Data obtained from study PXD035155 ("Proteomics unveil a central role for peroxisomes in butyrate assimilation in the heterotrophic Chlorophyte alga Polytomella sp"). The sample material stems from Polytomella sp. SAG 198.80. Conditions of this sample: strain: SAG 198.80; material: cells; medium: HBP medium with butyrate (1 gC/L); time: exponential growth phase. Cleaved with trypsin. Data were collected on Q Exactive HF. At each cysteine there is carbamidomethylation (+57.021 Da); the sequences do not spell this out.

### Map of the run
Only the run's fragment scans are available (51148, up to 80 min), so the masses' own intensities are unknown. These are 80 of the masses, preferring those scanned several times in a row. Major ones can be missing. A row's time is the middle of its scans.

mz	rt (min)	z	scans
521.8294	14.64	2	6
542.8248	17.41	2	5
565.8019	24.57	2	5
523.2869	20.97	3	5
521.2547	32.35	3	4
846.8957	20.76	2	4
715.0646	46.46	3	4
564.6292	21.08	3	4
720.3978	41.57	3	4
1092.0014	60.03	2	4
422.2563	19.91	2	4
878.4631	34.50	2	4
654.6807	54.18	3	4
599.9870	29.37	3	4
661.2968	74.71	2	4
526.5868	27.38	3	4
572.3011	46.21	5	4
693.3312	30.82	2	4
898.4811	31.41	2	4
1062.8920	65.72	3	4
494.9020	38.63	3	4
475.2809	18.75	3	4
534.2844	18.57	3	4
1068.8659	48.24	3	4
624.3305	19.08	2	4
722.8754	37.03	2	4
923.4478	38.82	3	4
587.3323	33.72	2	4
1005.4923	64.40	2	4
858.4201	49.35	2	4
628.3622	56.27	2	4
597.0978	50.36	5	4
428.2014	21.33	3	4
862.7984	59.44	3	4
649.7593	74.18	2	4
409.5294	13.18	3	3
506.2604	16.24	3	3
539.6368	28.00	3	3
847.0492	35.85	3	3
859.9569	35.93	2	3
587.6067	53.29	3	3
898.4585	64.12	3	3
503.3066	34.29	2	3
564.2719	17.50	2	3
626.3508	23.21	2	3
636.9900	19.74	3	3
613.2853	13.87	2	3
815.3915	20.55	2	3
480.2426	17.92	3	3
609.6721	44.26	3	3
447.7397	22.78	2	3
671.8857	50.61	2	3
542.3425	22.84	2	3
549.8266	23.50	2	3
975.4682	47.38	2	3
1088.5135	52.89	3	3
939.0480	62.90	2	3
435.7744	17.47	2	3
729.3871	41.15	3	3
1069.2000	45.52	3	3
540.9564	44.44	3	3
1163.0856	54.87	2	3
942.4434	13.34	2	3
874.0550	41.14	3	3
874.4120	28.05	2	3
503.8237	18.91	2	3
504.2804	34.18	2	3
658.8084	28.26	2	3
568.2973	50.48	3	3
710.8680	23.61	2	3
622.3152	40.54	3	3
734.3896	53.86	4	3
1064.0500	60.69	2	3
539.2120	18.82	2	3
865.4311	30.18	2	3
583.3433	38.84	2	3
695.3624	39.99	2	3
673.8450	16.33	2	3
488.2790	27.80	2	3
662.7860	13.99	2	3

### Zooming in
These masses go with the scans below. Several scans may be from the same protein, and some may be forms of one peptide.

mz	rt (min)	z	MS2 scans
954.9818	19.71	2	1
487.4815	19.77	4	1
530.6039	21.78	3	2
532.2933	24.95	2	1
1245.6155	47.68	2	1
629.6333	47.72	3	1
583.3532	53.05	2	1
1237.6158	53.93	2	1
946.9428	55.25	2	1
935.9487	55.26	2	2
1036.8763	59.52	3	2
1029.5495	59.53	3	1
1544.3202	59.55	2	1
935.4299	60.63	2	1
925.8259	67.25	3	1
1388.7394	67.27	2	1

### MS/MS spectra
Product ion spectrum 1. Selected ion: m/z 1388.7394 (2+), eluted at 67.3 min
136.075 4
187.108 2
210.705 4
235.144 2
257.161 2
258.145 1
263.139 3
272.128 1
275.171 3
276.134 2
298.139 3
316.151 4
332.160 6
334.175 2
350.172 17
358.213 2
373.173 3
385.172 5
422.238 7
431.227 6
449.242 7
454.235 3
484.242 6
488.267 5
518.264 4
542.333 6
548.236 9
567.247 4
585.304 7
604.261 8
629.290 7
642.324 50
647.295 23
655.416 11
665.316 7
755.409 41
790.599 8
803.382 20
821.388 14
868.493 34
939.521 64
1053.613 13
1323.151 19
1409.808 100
Interpreted peaks:
immonium Y: 136.08
b2: 187.11
internal VY-CO: 235.14
y2-H2O: 257.16
y2-NH3: 258.15
internal VY: 263.14
y2: 275.17
internal FQ: 276.13
internal VSE-H2O: 298.14
internal VSE: 316.15
b3-H2O: 332.16
internal LGY: 334.18
b3: 350.17
internal PFL: 358.21
internal SEVG: 373.17
y3: 422.24
b4-H2O: 431.23
b4: 449.24
b5-H2O: 518.26
internal PFLLA: 542.33
y4: 585.30
y5: 642.32
b6-H2O: 647.30
internal PFLLAL: 655.42
b6: 665.32
y6: 755.41
b8-H2O: 803.38
y7: 868.49
y8: 939.52
y12: 1409.81
Match: SVYVSEVGVSSGNTPFLLALLGYFQK picked at isotope +1 (prob. 98%)

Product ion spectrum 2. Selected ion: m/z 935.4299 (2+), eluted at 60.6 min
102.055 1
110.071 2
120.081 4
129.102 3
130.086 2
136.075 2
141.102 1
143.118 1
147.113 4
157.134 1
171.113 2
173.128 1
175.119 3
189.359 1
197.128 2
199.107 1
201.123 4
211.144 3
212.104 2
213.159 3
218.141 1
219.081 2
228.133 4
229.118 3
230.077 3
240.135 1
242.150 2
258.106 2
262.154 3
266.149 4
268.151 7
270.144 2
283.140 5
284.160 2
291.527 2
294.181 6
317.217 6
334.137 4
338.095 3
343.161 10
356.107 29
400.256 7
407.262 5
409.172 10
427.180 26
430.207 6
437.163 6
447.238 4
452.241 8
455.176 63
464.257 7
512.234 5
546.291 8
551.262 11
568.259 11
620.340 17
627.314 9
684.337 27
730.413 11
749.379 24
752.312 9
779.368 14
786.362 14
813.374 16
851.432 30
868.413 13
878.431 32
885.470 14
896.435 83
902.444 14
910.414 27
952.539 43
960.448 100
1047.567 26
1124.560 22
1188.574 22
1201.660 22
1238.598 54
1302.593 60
Interpreted peaks:
immonium E: 102.06
immonium F: 120.08
y1-H2O: 129.10
y1-NH3: 130.09
immonium Y: 136.08
y1: 147.11
y3: 317.22
internal FEG: 334.14
b3-H2O: 338.10
internal LDN: 343.16
b3: 356.11
y4-CH4SO: 400.26
a4: 427.18
b4-H2O: 437.16
b4: 455.18
y4: 464.26
b5: 568.26
y6-CH4SO: 620.34
y5: 627.31
y6: 684.34
y7-CH4SO: 749.38
y7: 813.37
b8: 910.41
y8: 960.45
y11-CH4SO: 1238.60
y11: 1302.59
Match: [Gln->pyro-Glu]-QDEVLDNIFEGYM[Oxidation]AVK (prob. 99%)

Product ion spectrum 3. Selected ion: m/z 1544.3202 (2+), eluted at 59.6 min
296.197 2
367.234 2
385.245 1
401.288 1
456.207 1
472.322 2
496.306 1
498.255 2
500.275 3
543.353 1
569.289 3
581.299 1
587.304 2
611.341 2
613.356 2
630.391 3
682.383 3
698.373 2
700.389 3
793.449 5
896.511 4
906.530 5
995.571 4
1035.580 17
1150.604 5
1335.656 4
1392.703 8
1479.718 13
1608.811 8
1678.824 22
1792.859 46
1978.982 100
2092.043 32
Interpreted peaks:
internal PVV: 296.20
b4-H2O: 367.23
b4: 385.25
y3: 401.29
y4: 472.32
internal PVVIS: 496.31
y5: 543.35
b6: 613.36
y6: 630.39
b7-H2O: 682.38
b7: 700.39
y7: 793.45
b9: 896.51
y8: 906.53
b10: 995.57
y9: 1035.58
y10: 1150.60
y13: 1392.70
y14: 1479.72
y16: 1678.82
y17: 1792.86
y19: 1978.98
y20: 2092.04
Match: IALSLDSPVVISVNAQSGNADELYSAALLR picked at isotope +1 (prob. 99%)

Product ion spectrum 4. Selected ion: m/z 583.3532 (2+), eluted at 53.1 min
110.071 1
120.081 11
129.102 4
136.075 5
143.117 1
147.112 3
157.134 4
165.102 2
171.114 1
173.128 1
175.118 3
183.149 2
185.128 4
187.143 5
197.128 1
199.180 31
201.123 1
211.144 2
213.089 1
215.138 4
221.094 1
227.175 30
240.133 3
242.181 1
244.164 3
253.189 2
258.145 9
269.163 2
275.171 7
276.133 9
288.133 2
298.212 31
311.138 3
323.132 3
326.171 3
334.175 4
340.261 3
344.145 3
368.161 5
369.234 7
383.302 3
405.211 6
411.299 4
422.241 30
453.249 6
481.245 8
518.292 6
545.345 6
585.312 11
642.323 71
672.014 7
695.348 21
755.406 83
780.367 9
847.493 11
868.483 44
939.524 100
Interpreted peaks:
immonium F: 120.08
y1-H2O: 129.10
immonium Y: 136.08
internal LG-CO: 143.12
y1: 147.11
internal LA-CO: 157.13
internal LG: 171.11
internal LA: 185.13
a2: 199.18
b2: 227.18
y2-NH3: 258.15
y2: 275.17
internal FQ: 276.13
b3: 298.21
internal YF: 311.14
internal LGY: 334.18
internal GYF: 368.16
a4: 383.30
y3-NH3: 405.21
b4: 411.30
y3: 422.24
internal LGYF: 481.25
y9-NH3^2+: 518.29
y5: 642.32
y6: 755.41
y7: 868.48
y8: 939.52
Match: LLALLGYFQK (prob. 99%)

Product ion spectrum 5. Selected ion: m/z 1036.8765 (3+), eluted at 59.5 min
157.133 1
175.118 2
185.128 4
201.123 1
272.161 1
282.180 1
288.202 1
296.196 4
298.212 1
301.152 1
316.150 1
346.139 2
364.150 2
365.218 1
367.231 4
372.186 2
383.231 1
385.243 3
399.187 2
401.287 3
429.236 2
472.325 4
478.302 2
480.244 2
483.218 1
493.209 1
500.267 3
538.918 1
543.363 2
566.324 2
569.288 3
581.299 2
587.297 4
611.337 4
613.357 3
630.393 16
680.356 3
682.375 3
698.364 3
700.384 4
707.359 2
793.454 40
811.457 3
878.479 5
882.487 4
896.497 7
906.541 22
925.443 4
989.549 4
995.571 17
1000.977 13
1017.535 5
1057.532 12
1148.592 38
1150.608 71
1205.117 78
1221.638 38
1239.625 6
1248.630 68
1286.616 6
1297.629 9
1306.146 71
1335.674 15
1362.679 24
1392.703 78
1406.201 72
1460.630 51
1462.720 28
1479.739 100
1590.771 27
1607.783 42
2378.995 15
Interpreted peaks: -
Match: none found

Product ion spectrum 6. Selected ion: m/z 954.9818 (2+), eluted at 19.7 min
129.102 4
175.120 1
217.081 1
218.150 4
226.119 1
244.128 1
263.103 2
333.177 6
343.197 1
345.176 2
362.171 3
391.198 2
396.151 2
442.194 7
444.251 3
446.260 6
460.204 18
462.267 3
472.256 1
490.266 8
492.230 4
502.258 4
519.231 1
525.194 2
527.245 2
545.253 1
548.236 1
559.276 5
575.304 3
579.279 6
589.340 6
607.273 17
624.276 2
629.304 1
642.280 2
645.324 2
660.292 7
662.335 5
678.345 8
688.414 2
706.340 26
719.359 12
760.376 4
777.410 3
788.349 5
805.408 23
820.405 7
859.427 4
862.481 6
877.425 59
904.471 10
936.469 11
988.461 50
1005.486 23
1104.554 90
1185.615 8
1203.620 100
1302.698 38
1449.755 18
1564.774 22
Interpreted peaks:
y1-H2O: 129.10
b2: 217.08
y2: 218.15
internal KD: 244.13
internal DF: 263.10
y3: 333.18
b3: 345.18
internal DFV: 362.17
internal KDF: 391.20
b4-H2O: 442.19
y4: 446.26
b4: 460.20
internal KDFV: 490.27
y5: 575.30
a5: 579.28
b5: 607.27
y6: 662.34
a6: 678.35
b6: 706.34
y7: 719.36
a7: 777.41
b7: 805.41
y8: 820.41
y9: 877.43
b8: 904.47
y10-NH3: 988.46
y10: 1005.49
y11: 1104.55
y12-H2O: 1185.62
y12: 1203.62
y13: 1302.70
y14: 1449.76
y15: 1564.77
Match: SEKDFVVVQGTGSEIDAK (prob. 99%)

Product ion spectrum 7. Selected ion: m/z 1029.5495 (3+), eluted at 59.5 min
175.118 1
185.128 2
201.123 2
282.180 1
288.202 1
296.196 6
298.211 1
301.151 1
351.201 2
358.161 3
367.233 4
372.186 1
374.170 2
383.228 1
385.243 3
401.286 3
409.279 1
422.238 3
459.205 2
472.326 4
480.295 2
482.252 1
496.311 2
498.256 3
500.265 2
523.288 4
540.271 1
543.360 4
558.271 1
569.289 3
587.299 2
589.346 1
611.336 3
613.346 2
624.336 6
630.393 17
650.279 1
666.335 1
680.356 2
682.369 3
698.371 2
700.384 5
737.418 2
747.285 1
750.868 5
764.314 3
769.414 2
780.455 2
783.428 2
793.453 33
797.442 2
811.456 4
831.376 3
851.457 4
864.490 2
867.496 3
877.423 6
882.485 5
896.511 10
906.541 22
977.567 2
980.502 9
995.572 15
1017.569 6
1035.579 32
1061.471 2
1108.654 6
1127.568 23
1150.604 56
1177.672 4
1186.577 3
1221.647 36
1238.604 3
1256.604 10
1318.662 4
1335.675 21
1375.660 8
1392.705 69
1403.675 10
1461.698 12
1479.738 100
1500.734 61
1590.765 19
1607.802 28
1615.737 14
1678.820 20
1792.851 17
Interpreted peaks:
y1: 175.12
b2: 185.13
internal LS: 201.12
y2: 288.20
internal PVV: 296.20
b3: 298.21
internal SVN: 301.15
internal DEL: 358.16
b4-H2O: 367.23
internal SVNA: 372.19
internal SPVV: 383.23
b4: 385.24
y3: 401.29
internal PVVI: 409.28
y4: 472.33
internal PVVIS: 496.31
y5: 543.36
b6: 613.35
y6: 630.39
b7-H2O: 682.37
b7: 700.38
y7: 793.45
b8: 797.44
b9: 896.51
y8: 906.54
b10-H2O: 977.57
b10: 995.57
y9-H2O: 1017.57
y9: 1035.58
b11: 1108.65
y10: 1150.60
b12-H2O: 1177.67
y11: 1221.65
y12-NH3: 1318.66
y12: 1335.68
y13: 1392.71
y14: 1479.74
y15-NH3: 1590.77
y15: 1607.80
y16: 1678.82
Match: IALSLDSPVVISVNAQSGNADELYSAALLR (prob. 99%)

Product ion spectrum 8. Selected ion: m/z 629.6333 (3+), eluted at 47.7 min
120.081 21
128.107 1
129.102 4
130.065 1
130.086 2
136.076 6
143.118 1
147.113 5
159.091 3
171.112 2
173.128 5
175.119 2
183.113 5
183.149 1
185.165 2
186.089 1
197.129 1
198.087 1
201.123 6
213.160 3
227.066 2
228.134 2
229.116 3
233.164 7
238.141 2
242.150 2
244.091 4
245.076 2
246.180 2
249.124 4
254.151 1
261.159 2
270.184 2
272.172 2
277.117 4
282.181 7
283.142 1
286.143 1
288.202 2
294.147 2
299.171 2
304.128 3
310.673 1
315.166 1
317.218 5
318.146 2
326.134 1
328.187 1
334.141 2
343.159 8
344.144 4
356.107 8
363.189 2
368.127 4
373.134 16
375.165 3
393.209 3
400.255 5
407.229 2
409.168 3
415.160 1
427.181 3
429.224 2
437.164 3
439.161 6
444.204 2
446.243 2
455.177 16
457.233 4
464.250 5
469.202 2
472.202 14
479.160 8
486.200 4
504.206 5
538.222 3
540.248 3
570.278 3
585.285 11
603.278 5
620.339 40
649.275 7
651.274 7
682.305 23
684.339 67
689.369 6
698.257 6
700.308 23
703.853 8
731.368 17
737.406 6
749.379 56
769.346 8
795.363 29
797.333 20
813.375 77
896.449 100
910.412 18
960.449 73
Compared with scan 2, the neutral mass is about 17.03 Da heavier. Recurring here: that scan's y1, y3, y4, y6, y7 and y8. Moved by the same mass: scan 2's b3 to 373.13, b4 to 472.20, b5 to 585.29.
Interpreted peaks:
immonium F: 120.08
y1-H2O: 129.10
y1-NH3: 130.09
immonium Y: 136.08
internal AV-CO: 143.12
y1: 147.11
internal AV: 171.11
internal VL-CO: 185.17
internal EV-CO: 201.12
internal VL: 213.16
b2-NH3: 227.07
internal NI: 228.13
internal EV: 229.12
internal IF-CO: 233.16
b2: 244.09
internal DE: 245.08
y2: 246.18
internal FE-CO: 249.12
internal IF: 261.16
internal FE: 277.12
y3: 317.22
internal M[Oxidation]AV: 318.15
internal DEV-H2O: 326.13
internal VLD: 328.19
internal FEG: 334.14
internal LDN: 343.16
internal DEV: 344.14
b3-NH3: 356.11
internal GYM[Oxidation]: 368.13
b3: 373.13
y4-CH4SO: 400.26
internal GYM[Oxidation]A: 439.16
a4: 444.20
y4-H2O: 446.24
b4-NH3: 455.18
y4: 464.25
b4: 472.20
b5: 585.29
y6-CH4SO: 620.34
b6-H2O: 682.31
y6: 684.34
b6: 700.31
y7-CH4SO: 749.38
y7-H2O: 795.36
b7-NH3: 797.33
y7: 813.38
y8-CH4SO: 896.45
b8-NH3: 910.41
y8: 960.45
Match: QDEVLDNIFEGYM[Oxidation]AVK (prob. 99%)

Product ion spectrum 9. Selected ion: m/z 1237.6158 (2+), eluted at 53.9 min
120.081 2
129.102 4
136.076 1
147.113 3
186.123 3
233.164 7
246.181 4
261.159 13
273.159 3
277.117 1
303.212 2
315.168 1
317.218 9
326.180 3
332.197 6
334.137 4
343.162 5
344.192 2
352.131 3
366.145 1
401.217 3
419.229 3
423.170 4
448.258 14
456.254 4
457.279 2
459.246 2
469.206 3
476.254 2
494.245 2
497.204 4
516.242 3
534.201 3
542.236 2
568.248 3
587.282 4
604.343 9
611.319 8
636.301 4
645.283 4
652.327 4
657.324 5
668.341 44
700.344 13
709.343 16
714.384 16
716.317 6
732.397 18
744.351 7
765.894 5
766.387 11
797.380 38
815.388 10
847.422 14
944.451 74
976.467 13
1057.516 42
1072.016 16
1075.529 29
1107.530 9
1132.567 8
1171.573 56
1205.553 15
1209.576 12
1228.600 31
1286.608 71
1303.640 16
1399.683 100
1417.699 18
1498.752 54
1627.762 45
Relative to scan 8, this peptide measures about 587.34 Da heavier. Recurring here: scan 8's y1, y2 and y3.
Interpreted peaks:
immonium F: 120.08
y1-H2O: 129.10
immonium Y: 136.08
y1: 147.11
internal GK: 186.12
a2: 233.16
y2: 246.18
b2: 261.16
internal FE: 277.12
y3: 317.22
b3: 332.20
internal FEG: 334.14
internal LDN: 343.16
internal ASGK: 344.19
internal GYM: 352.13
internal YMA: 366.15
b4-H2O: 401.22
b4: 419.23
internal GYMA: 423.17
y4: 448.26
b5: 476.25
internal FEGY: 497.20
b6: 604.34
y5: 611.32
b12^2+: 652.33
y6: 668.34
y12^2+: 700.34
b13^2+: 709.34
b7-H2O: 714.38
b7: 732.40
b14^2+: 765.89
y7: 797.38
b8: 847.42
y8: 944.45
b9: 976.47
b10-H2O: 1057.52
y19^2+: 1072.02
b10: 1075.53
y20^2+: 1107.53
y10: 1171.57
p-H2O^2+: 1228.60
y11: 1286.61
b12: 1303.64
y12: 1399.68
b13: 1417.70
y13: 1498.75
Match: FLASGKQDEVLDNIFEGYMAVK (prob. 99%)

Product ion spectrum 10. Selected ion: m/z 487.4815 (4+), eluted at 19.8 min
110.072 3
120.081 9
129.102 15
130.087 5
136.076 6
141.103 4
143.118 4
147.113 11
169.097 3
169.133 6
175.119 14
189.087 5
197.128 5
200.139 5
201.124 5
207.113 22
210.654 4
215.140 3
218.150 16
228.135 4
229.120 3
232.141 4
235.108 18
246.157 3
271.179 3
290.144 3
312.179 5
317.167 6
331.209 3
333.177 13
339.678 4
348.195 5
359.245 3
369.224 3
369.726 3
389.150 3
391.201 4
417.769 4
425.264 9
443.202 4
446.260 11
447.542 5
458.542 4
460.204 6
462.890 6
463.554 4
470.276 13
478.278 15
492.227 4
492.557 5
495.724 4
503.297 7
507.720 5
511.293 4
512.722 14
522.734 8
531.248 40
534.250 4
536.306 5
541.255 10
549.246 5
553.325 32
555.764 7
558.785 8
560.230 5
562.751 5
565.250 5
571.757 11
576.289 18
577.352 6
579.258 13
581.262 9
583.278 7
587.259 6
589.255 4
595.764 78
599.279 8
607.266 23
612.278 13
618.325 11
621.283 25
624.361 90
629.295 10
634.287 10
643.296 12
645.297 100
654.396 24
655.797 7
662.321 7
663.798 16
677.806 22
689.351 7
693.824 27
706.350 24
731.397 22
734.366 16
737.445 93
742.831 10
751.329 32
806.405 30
Interpreted peaks:
immonium F: 120.08
y1-H2O: 129.10
y1-NH3: 130.09
y1: 147.11
a2: 189.09
y2-H2O: 200.14
y2-NH3: 201.12
y2: 218.15
y3: 333.18
y4: 446.26
b4: 460.20
y11-H2O^2+: 562.75
y11^2+: 571.76
b5-H2O: 589.26
b5: 607.27
y12-H2O^2+: 612.28
y12^2+: 621.28
b6: 706.35
b14^2+: 751.33
Match: SEKDFVVVQGTGSEIDAK with a calcium ion in place of two protons (+37.947 Da); the site is not settled (prob. 40%)

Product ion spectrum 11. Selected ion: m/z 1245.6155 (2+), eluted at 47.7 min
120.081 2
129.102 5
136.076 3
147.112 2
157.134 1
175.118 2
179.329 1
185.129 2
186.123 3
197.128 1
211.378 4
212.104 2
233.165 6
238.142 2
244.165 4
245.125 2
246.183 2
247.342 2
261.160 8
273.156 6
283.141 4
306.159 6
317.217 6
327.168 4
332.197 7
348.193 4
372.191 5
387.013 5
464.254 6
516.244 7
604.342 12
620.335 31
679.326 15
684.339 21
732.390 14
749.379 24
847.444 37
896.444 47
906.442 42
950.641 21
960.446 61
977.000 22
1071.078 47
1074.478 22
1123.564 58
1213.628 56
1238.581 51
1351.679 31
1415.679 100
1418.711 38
Relative to scan 9, this peptide measures about 16.00 Da heavier. The peaks in common include that scan's b2, b3, b6, b7, y1, y2 and y3. Shifted by that mass: that scan's y4 to 464.25, y6 to 684.34, y8 to 960.45, y12 to 1415.68.
Interpreted peaks:
immonium F: 120.08
y1-H2O: 129.10
immonium Y: 136.08
y1: 147.11
a2: 233.17
y2: 246.18
b2: 261.16
internal SGK: 273.16
y3: 317.22
b3: 332.20
y4: 464.25
b6: 604.34
y6-CH4SO: 620.34
y6: 684.34
b7: 732.39
y13-NH3^2+: 749.38
y8-CH4SO: 896.44
y8: 960.45
y12-CH4SO: 1351.68
y12: 1415.68
Match: FLASGKQDEVLDNIFEGYM[Oxidation]AVK (prob. 99%)

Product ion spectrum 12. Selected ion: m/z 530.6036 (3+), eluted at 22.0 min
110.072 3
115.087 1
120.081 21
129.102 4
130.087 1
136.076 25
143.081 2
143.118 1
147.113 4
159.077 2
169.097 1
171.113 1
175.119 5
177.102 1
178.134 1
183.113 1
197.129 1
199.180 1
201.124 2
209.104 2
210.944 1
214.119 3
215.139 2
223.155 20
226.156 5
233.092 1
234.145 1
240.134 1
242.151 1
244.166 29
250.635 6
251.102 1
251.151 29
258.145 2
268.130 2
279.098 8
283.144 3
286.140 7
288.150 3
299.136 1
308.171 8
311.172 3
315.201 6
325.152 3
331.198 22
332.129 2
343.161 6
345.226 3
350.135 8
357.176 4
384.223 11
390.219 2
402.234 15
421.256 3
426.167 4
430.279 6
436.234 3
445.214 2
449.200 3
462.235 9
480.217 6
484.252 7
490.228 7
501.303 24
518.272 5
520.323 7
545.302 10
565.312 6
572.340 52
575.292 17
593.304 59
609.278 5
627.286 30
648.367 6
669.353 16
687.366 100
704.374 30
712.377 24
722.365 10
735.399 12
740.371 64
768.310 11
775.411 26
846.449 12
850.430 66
Interpreted peaks:
immonium H: 110.07
immonium F: 120.08
y1-H2O: 129.10
y1-NH3: 130.09
immonium Y: 136.08
internal AV-CO: 143.12
y1: 147.11
internal TG: 159.08
internal AV: 171.11
a2: 223.16
y2-H2O: 226.16
internal VAS-H2O: 240.13
y5-H2O^2+: 242.15
y2: 244.17
internal YD-CO: 251.10
b2: 251.15
internal VAS: 258.15
internal PST-H2O: 268.13
internal YD: 279.10
internal PST: 286.14
b6-H2O^2+: 288.15
y3: 331.20
internal PSTG: 343.16
internal YDA: 350.14
internal DAVA: 357.18
y4-H2O: 384.22
y4: 402.23
internal FYD: 426.17
internal YDAV: 449.20
internal PSTGF: 490.23
y5: 501.30
b5-H2O: 518.27
a6: 565.31
y6: 572.34
b6-H2O: 575.29
b6: 593.30
y7-H2O: 669.35
y7: 687.37
a7: 712.38
b7-H2O: 722.37
b7: 740.37
y8: 850.43
Match: HIPSTGFYDAVASPK (prob. 99%)

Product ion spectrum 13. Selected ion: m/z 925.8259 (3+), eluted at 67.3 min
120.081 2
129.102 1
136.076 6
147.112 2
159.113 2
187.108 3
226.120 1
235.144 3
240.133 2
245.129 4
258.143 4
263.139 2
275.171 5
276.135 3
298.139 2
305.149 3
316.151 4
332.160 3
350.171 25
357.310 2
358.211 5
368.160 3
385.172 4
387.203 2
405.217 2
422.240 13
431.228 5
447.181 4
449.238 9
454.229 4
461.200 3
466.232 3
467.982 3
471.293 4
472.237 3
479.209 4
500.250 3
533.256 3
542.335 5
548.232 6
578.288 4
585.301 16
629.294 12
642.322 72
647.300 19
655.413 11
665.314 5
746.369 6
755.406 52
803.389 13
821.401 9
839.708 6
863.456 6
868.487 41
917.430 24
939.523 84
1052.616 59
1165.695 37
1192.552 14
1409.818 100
Compared with scan 4, the neutral mass is about 1609.76 Da heavier. The peaks in common include scan 4's y1, y2, y3, y5, y6, y7 and y8.
Interpreted peaks:
immonium F: 120.08
y1-H2O: 129.10
immonium Y: 136.08
y1: 147.11
a2: 159.11
b2: 187.11
internal VY-CO: 235.14
internal PF: 245.13
y2-NH3: 258.14
internal VY: 263.14
y2: 275.17
internal FQ: 276.14
internal VSE-H2O: 298.14
internal VSE: 316.15
b3-H2O: 332.16
b3: 350.17
internal PFL: 358.21
internal GYF: 368.16
y3-NH3: 405.22
y3: 422.24
b4-H2O: 431.23
b4: 449.24
internal PFLL: 471.29
internal YVSE: 479.21
internal PFLLA: 542.34
y4: 585.30
y5: 642.32
b6-H2O: 647.30
internal PFLLAL: 655.41
b6: 665.31
b7-H2O: 746.37
y6: 755.41
b8-H2O: 803.39
b8: 821.40
y7: 868.49
y8: 939.52
y9: 1052.62
y10: 1165.70
y12: 1409.82
Match: SVYVSEVGVSSGNTPFLLALLGYFQK (prob. 99%)

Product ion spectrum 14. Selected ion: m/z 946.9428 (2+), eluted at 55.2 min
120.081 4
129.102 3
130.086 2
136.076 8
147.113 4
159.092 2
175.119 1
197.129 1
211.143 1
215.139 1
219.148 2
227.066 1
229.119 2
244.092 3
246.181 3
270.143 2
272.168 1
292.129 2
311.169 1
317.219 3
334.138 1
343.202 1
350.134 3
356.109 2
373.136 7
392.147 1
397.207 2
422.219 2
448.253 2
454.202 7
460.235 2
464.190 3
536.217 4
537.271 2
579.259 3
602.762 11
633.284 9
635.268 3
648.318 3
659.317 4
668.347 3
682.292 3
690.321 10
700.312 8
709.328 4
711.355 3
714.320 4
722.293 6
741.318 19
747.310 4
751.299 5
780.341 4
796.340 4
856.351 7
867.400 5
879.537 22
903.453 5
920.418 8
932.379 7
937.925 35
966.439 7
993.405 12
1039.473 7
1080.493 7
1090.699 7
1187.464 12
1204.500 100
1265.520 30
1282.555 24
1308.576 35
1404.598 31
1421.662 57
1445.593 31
Compared with scan 8, the neutral mass is about 5.99 Da heavier. The peaks in common include scan 8's b2, b3, b6, y1, y2 and y3. Shifted by that mass: that scan's y8 to 966.44.
Interpreted peaks:
immonium F: 120.08
y1-H2O: 129.10
y1-NH3: 130.09
immonium Y: 136.08
y1: 147.11
b2-NH3: 227.07
internal EV: 229.12
b2: 244.09
y2: 246.18
y3: 317.22
b3-NH3: 356.11
b3: 373.14
y4: 448.25
b4-H2O: 454.20
y6: 668.35
b6-H2O: 682.29
b6: 700.31
y12^2+: 711.36
b7-H2O: 796.34
p-H2O^2+: 937.93
y8: 966.44
b11-NH3: 1265.52
b11: 1282.56
y11: 1308.58
y12: 1421.66
b12: 1445.59
Match: QDEVLDNIFEGYMAVK + a sodium ion in place of a proton (+21.982 Da) (site open) (prob. 90%)

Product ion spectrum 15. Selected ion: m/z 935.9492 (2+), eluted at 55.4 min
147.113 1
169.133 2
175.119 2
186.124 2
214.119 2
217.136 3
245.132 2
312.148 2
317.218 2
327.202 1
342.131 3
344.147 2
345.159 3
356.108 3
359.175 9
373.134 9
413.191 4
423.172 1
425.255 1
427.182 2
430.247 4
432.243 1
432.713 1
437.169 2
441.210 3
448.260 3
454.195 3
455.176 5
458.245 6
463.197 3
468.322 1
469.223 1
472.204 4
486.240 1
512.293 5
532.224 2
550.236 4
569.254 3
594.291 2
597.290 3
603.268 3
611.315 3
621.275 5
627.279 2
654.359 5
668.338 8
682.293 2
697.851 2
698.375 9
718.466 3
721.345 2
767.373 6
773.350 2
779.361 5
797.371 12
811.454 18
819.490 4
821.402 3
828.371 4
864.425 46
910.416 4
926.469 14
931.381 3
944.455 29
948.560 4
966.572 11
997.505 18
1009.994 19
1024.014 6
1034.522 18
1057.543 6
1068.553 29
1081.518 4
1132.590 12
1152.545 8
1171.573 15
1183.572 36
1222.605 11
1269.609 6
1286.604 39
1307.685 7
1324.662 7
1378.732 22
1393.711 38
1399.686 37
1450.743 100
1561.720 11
Compared with scan 8, this peptide measures about 15.99 Da lighter. Shared peaks include scan 8's b3, b4, y1 and y3. Shifted by that mass: scan 8's y4 to 448.26, y6 to 668.34, y7 to 797.37, y8 to 944.46.
Interpreted peaks:
y1: 147.11
y3: 317.22
internal DEV: 344.15
b3-NH3: 356.11
b3: 373.13
internal GYMA: 423.17
y4-H2O: 430.25
y4: 448.26
b4-H2O: 454.20
b4-NH3: 455.18
b4: 472.20
y5-NH3: 594.29
y5: 611.32
y6: 668.34
b6-H2O: 682.29
y7-H2O: 779.36
y7: 797.37
b8-NH3: 910.42
y8: 944.46
y9: 1057.54
y10: 1171.57
y11: 1286.60
y12: 1399.69
Match: QDEVLDNIFEGYMAVK (prob. 99%)

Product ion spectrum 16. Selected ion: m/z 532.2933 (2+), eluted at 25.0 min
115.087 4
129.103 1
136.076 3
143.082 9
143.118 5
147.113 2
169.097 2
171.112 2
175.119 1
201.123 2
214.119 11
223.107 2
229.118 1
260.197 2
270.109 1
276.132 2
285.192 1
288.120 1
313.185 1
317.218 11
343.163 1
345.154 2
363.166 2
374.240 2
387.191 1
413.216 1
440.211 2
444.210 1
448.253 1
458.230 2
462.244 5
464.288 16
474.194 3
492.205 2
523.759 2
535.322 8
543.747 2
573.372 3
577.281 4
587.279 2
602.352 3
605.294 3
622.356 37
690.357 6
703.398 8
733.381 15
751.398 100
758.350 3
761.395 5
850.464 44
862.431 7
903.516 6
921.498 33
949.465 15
Interpreted peaks:
a2: 115.09
y1-H2O: 129.10
b2: 143.08
internal AV-CO: 143.12
y1: 147.11
internal AV: 171.11
internal VE-CO: 201.12
b3: 214.12
internal VE: 229.12
y2: 260.20
internal ESA-H2O: 270.11
internal AFG: 276.13
a4: 285.19
internal ESA: 288.12
b4: 313.19
y3: 317.22
internal SAFG: 363.17
y4: 464.29
y5: 535.32
y6: 622.36
y7-H2O: 733.38
y7: 751.40
y8: 850.46
y9: 921.50
Match: AAAVESAFGLK (prob. 99%)

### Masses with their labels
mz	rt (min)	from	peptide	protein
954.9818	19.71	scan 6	SEKDFVVVQGTGSEIDAK	Phosphate acetyltransferase (A0A7S0VCB8)
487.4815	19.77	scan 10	SEKDFVVVQGTGSEIDAK with a calcium ion in place of two protons (+37.947 Da) (unlocalised) (only a guess)	Phosphate acetyltransferase (A0A7S0VCB8), if the peptide is right
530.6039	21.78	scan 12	HIPSTGFYDAVASPK	Phosphate acetyltransferase (A0A7S0VCB8)
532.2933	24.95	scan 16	AAAVESAFGLK	Phosphate acetyltransferase (A0A7S0VCB8)
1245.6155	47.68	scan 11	FLASGKQDEVLDNIFEGYM[Oxidation]AVK	Phosphate acetyltransferase (A0A7S0VCB8)
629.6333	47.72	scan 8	QDEVLDNIFEGYM[Oxidation]AVK	Phosphate acetyltransferase (A0A7S0VCB8)
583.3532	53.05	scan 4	LLALLGYFQK	Phosphate acetyltransferase (A0A7S0VCB8)
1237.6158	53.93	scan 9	FLASGKQDEVLDNIFEGYMAVK	Phosphate acetyltransferase (A0A7S0VCB8)
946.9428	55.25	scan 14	QDEVLDNIFEGYMAVK plus a sodium ion in place of a proton (+21.982 Da), site not determined	Phosphate acetyltransferase (A0A7S0VCB8)
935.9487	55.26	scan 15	QDEVLDNIFEGYMAVK	Phosphate acetyltransferase (A0A7S0VCB8)
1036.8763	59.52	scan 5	no label	-
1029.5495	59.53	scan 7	IALSLDSPVVISVNAQSGNADELYSAALLR	Phosphate acetyltransferase (A0A7S0VCB8)
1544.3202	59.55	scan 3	IALSLDSPVVISVNAQSGNADELYSAALLR picked at isotope +1	Phosphate acetyltransferase (A0A7S0VCB8)
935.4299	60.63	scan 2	[Gln->pyro-Glu]-QDEVLDNIFEGYM[Oxidation]AVK	Phosphate acetyltransferase (A0A7S0VCB8)
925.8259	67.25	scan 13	SVYVSEVGVSSGNTPFLLALLGYFQK	Phosphate acetyltransferase (A0A7S0VCB8)
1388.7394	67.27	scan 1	SVYVSEVGVSSGNTPFLLALLGYFQK picked at isotope +1	Phosphate acetyltransferase (A0A7S0VCB8)

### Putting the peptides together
- Scans 1, 2, 3, 4, 6, 7, 8, 9, 11, 12, 13, 14, 15 and 16: 8 peptides of Phosphate acetyltransferase (PPAR00522_LOCUS16379, A0A7S0VCB8, Polytomella parva). These scans cover residues 39-90 and 102-171 of its 583 residues. Scan 10 may belong here too.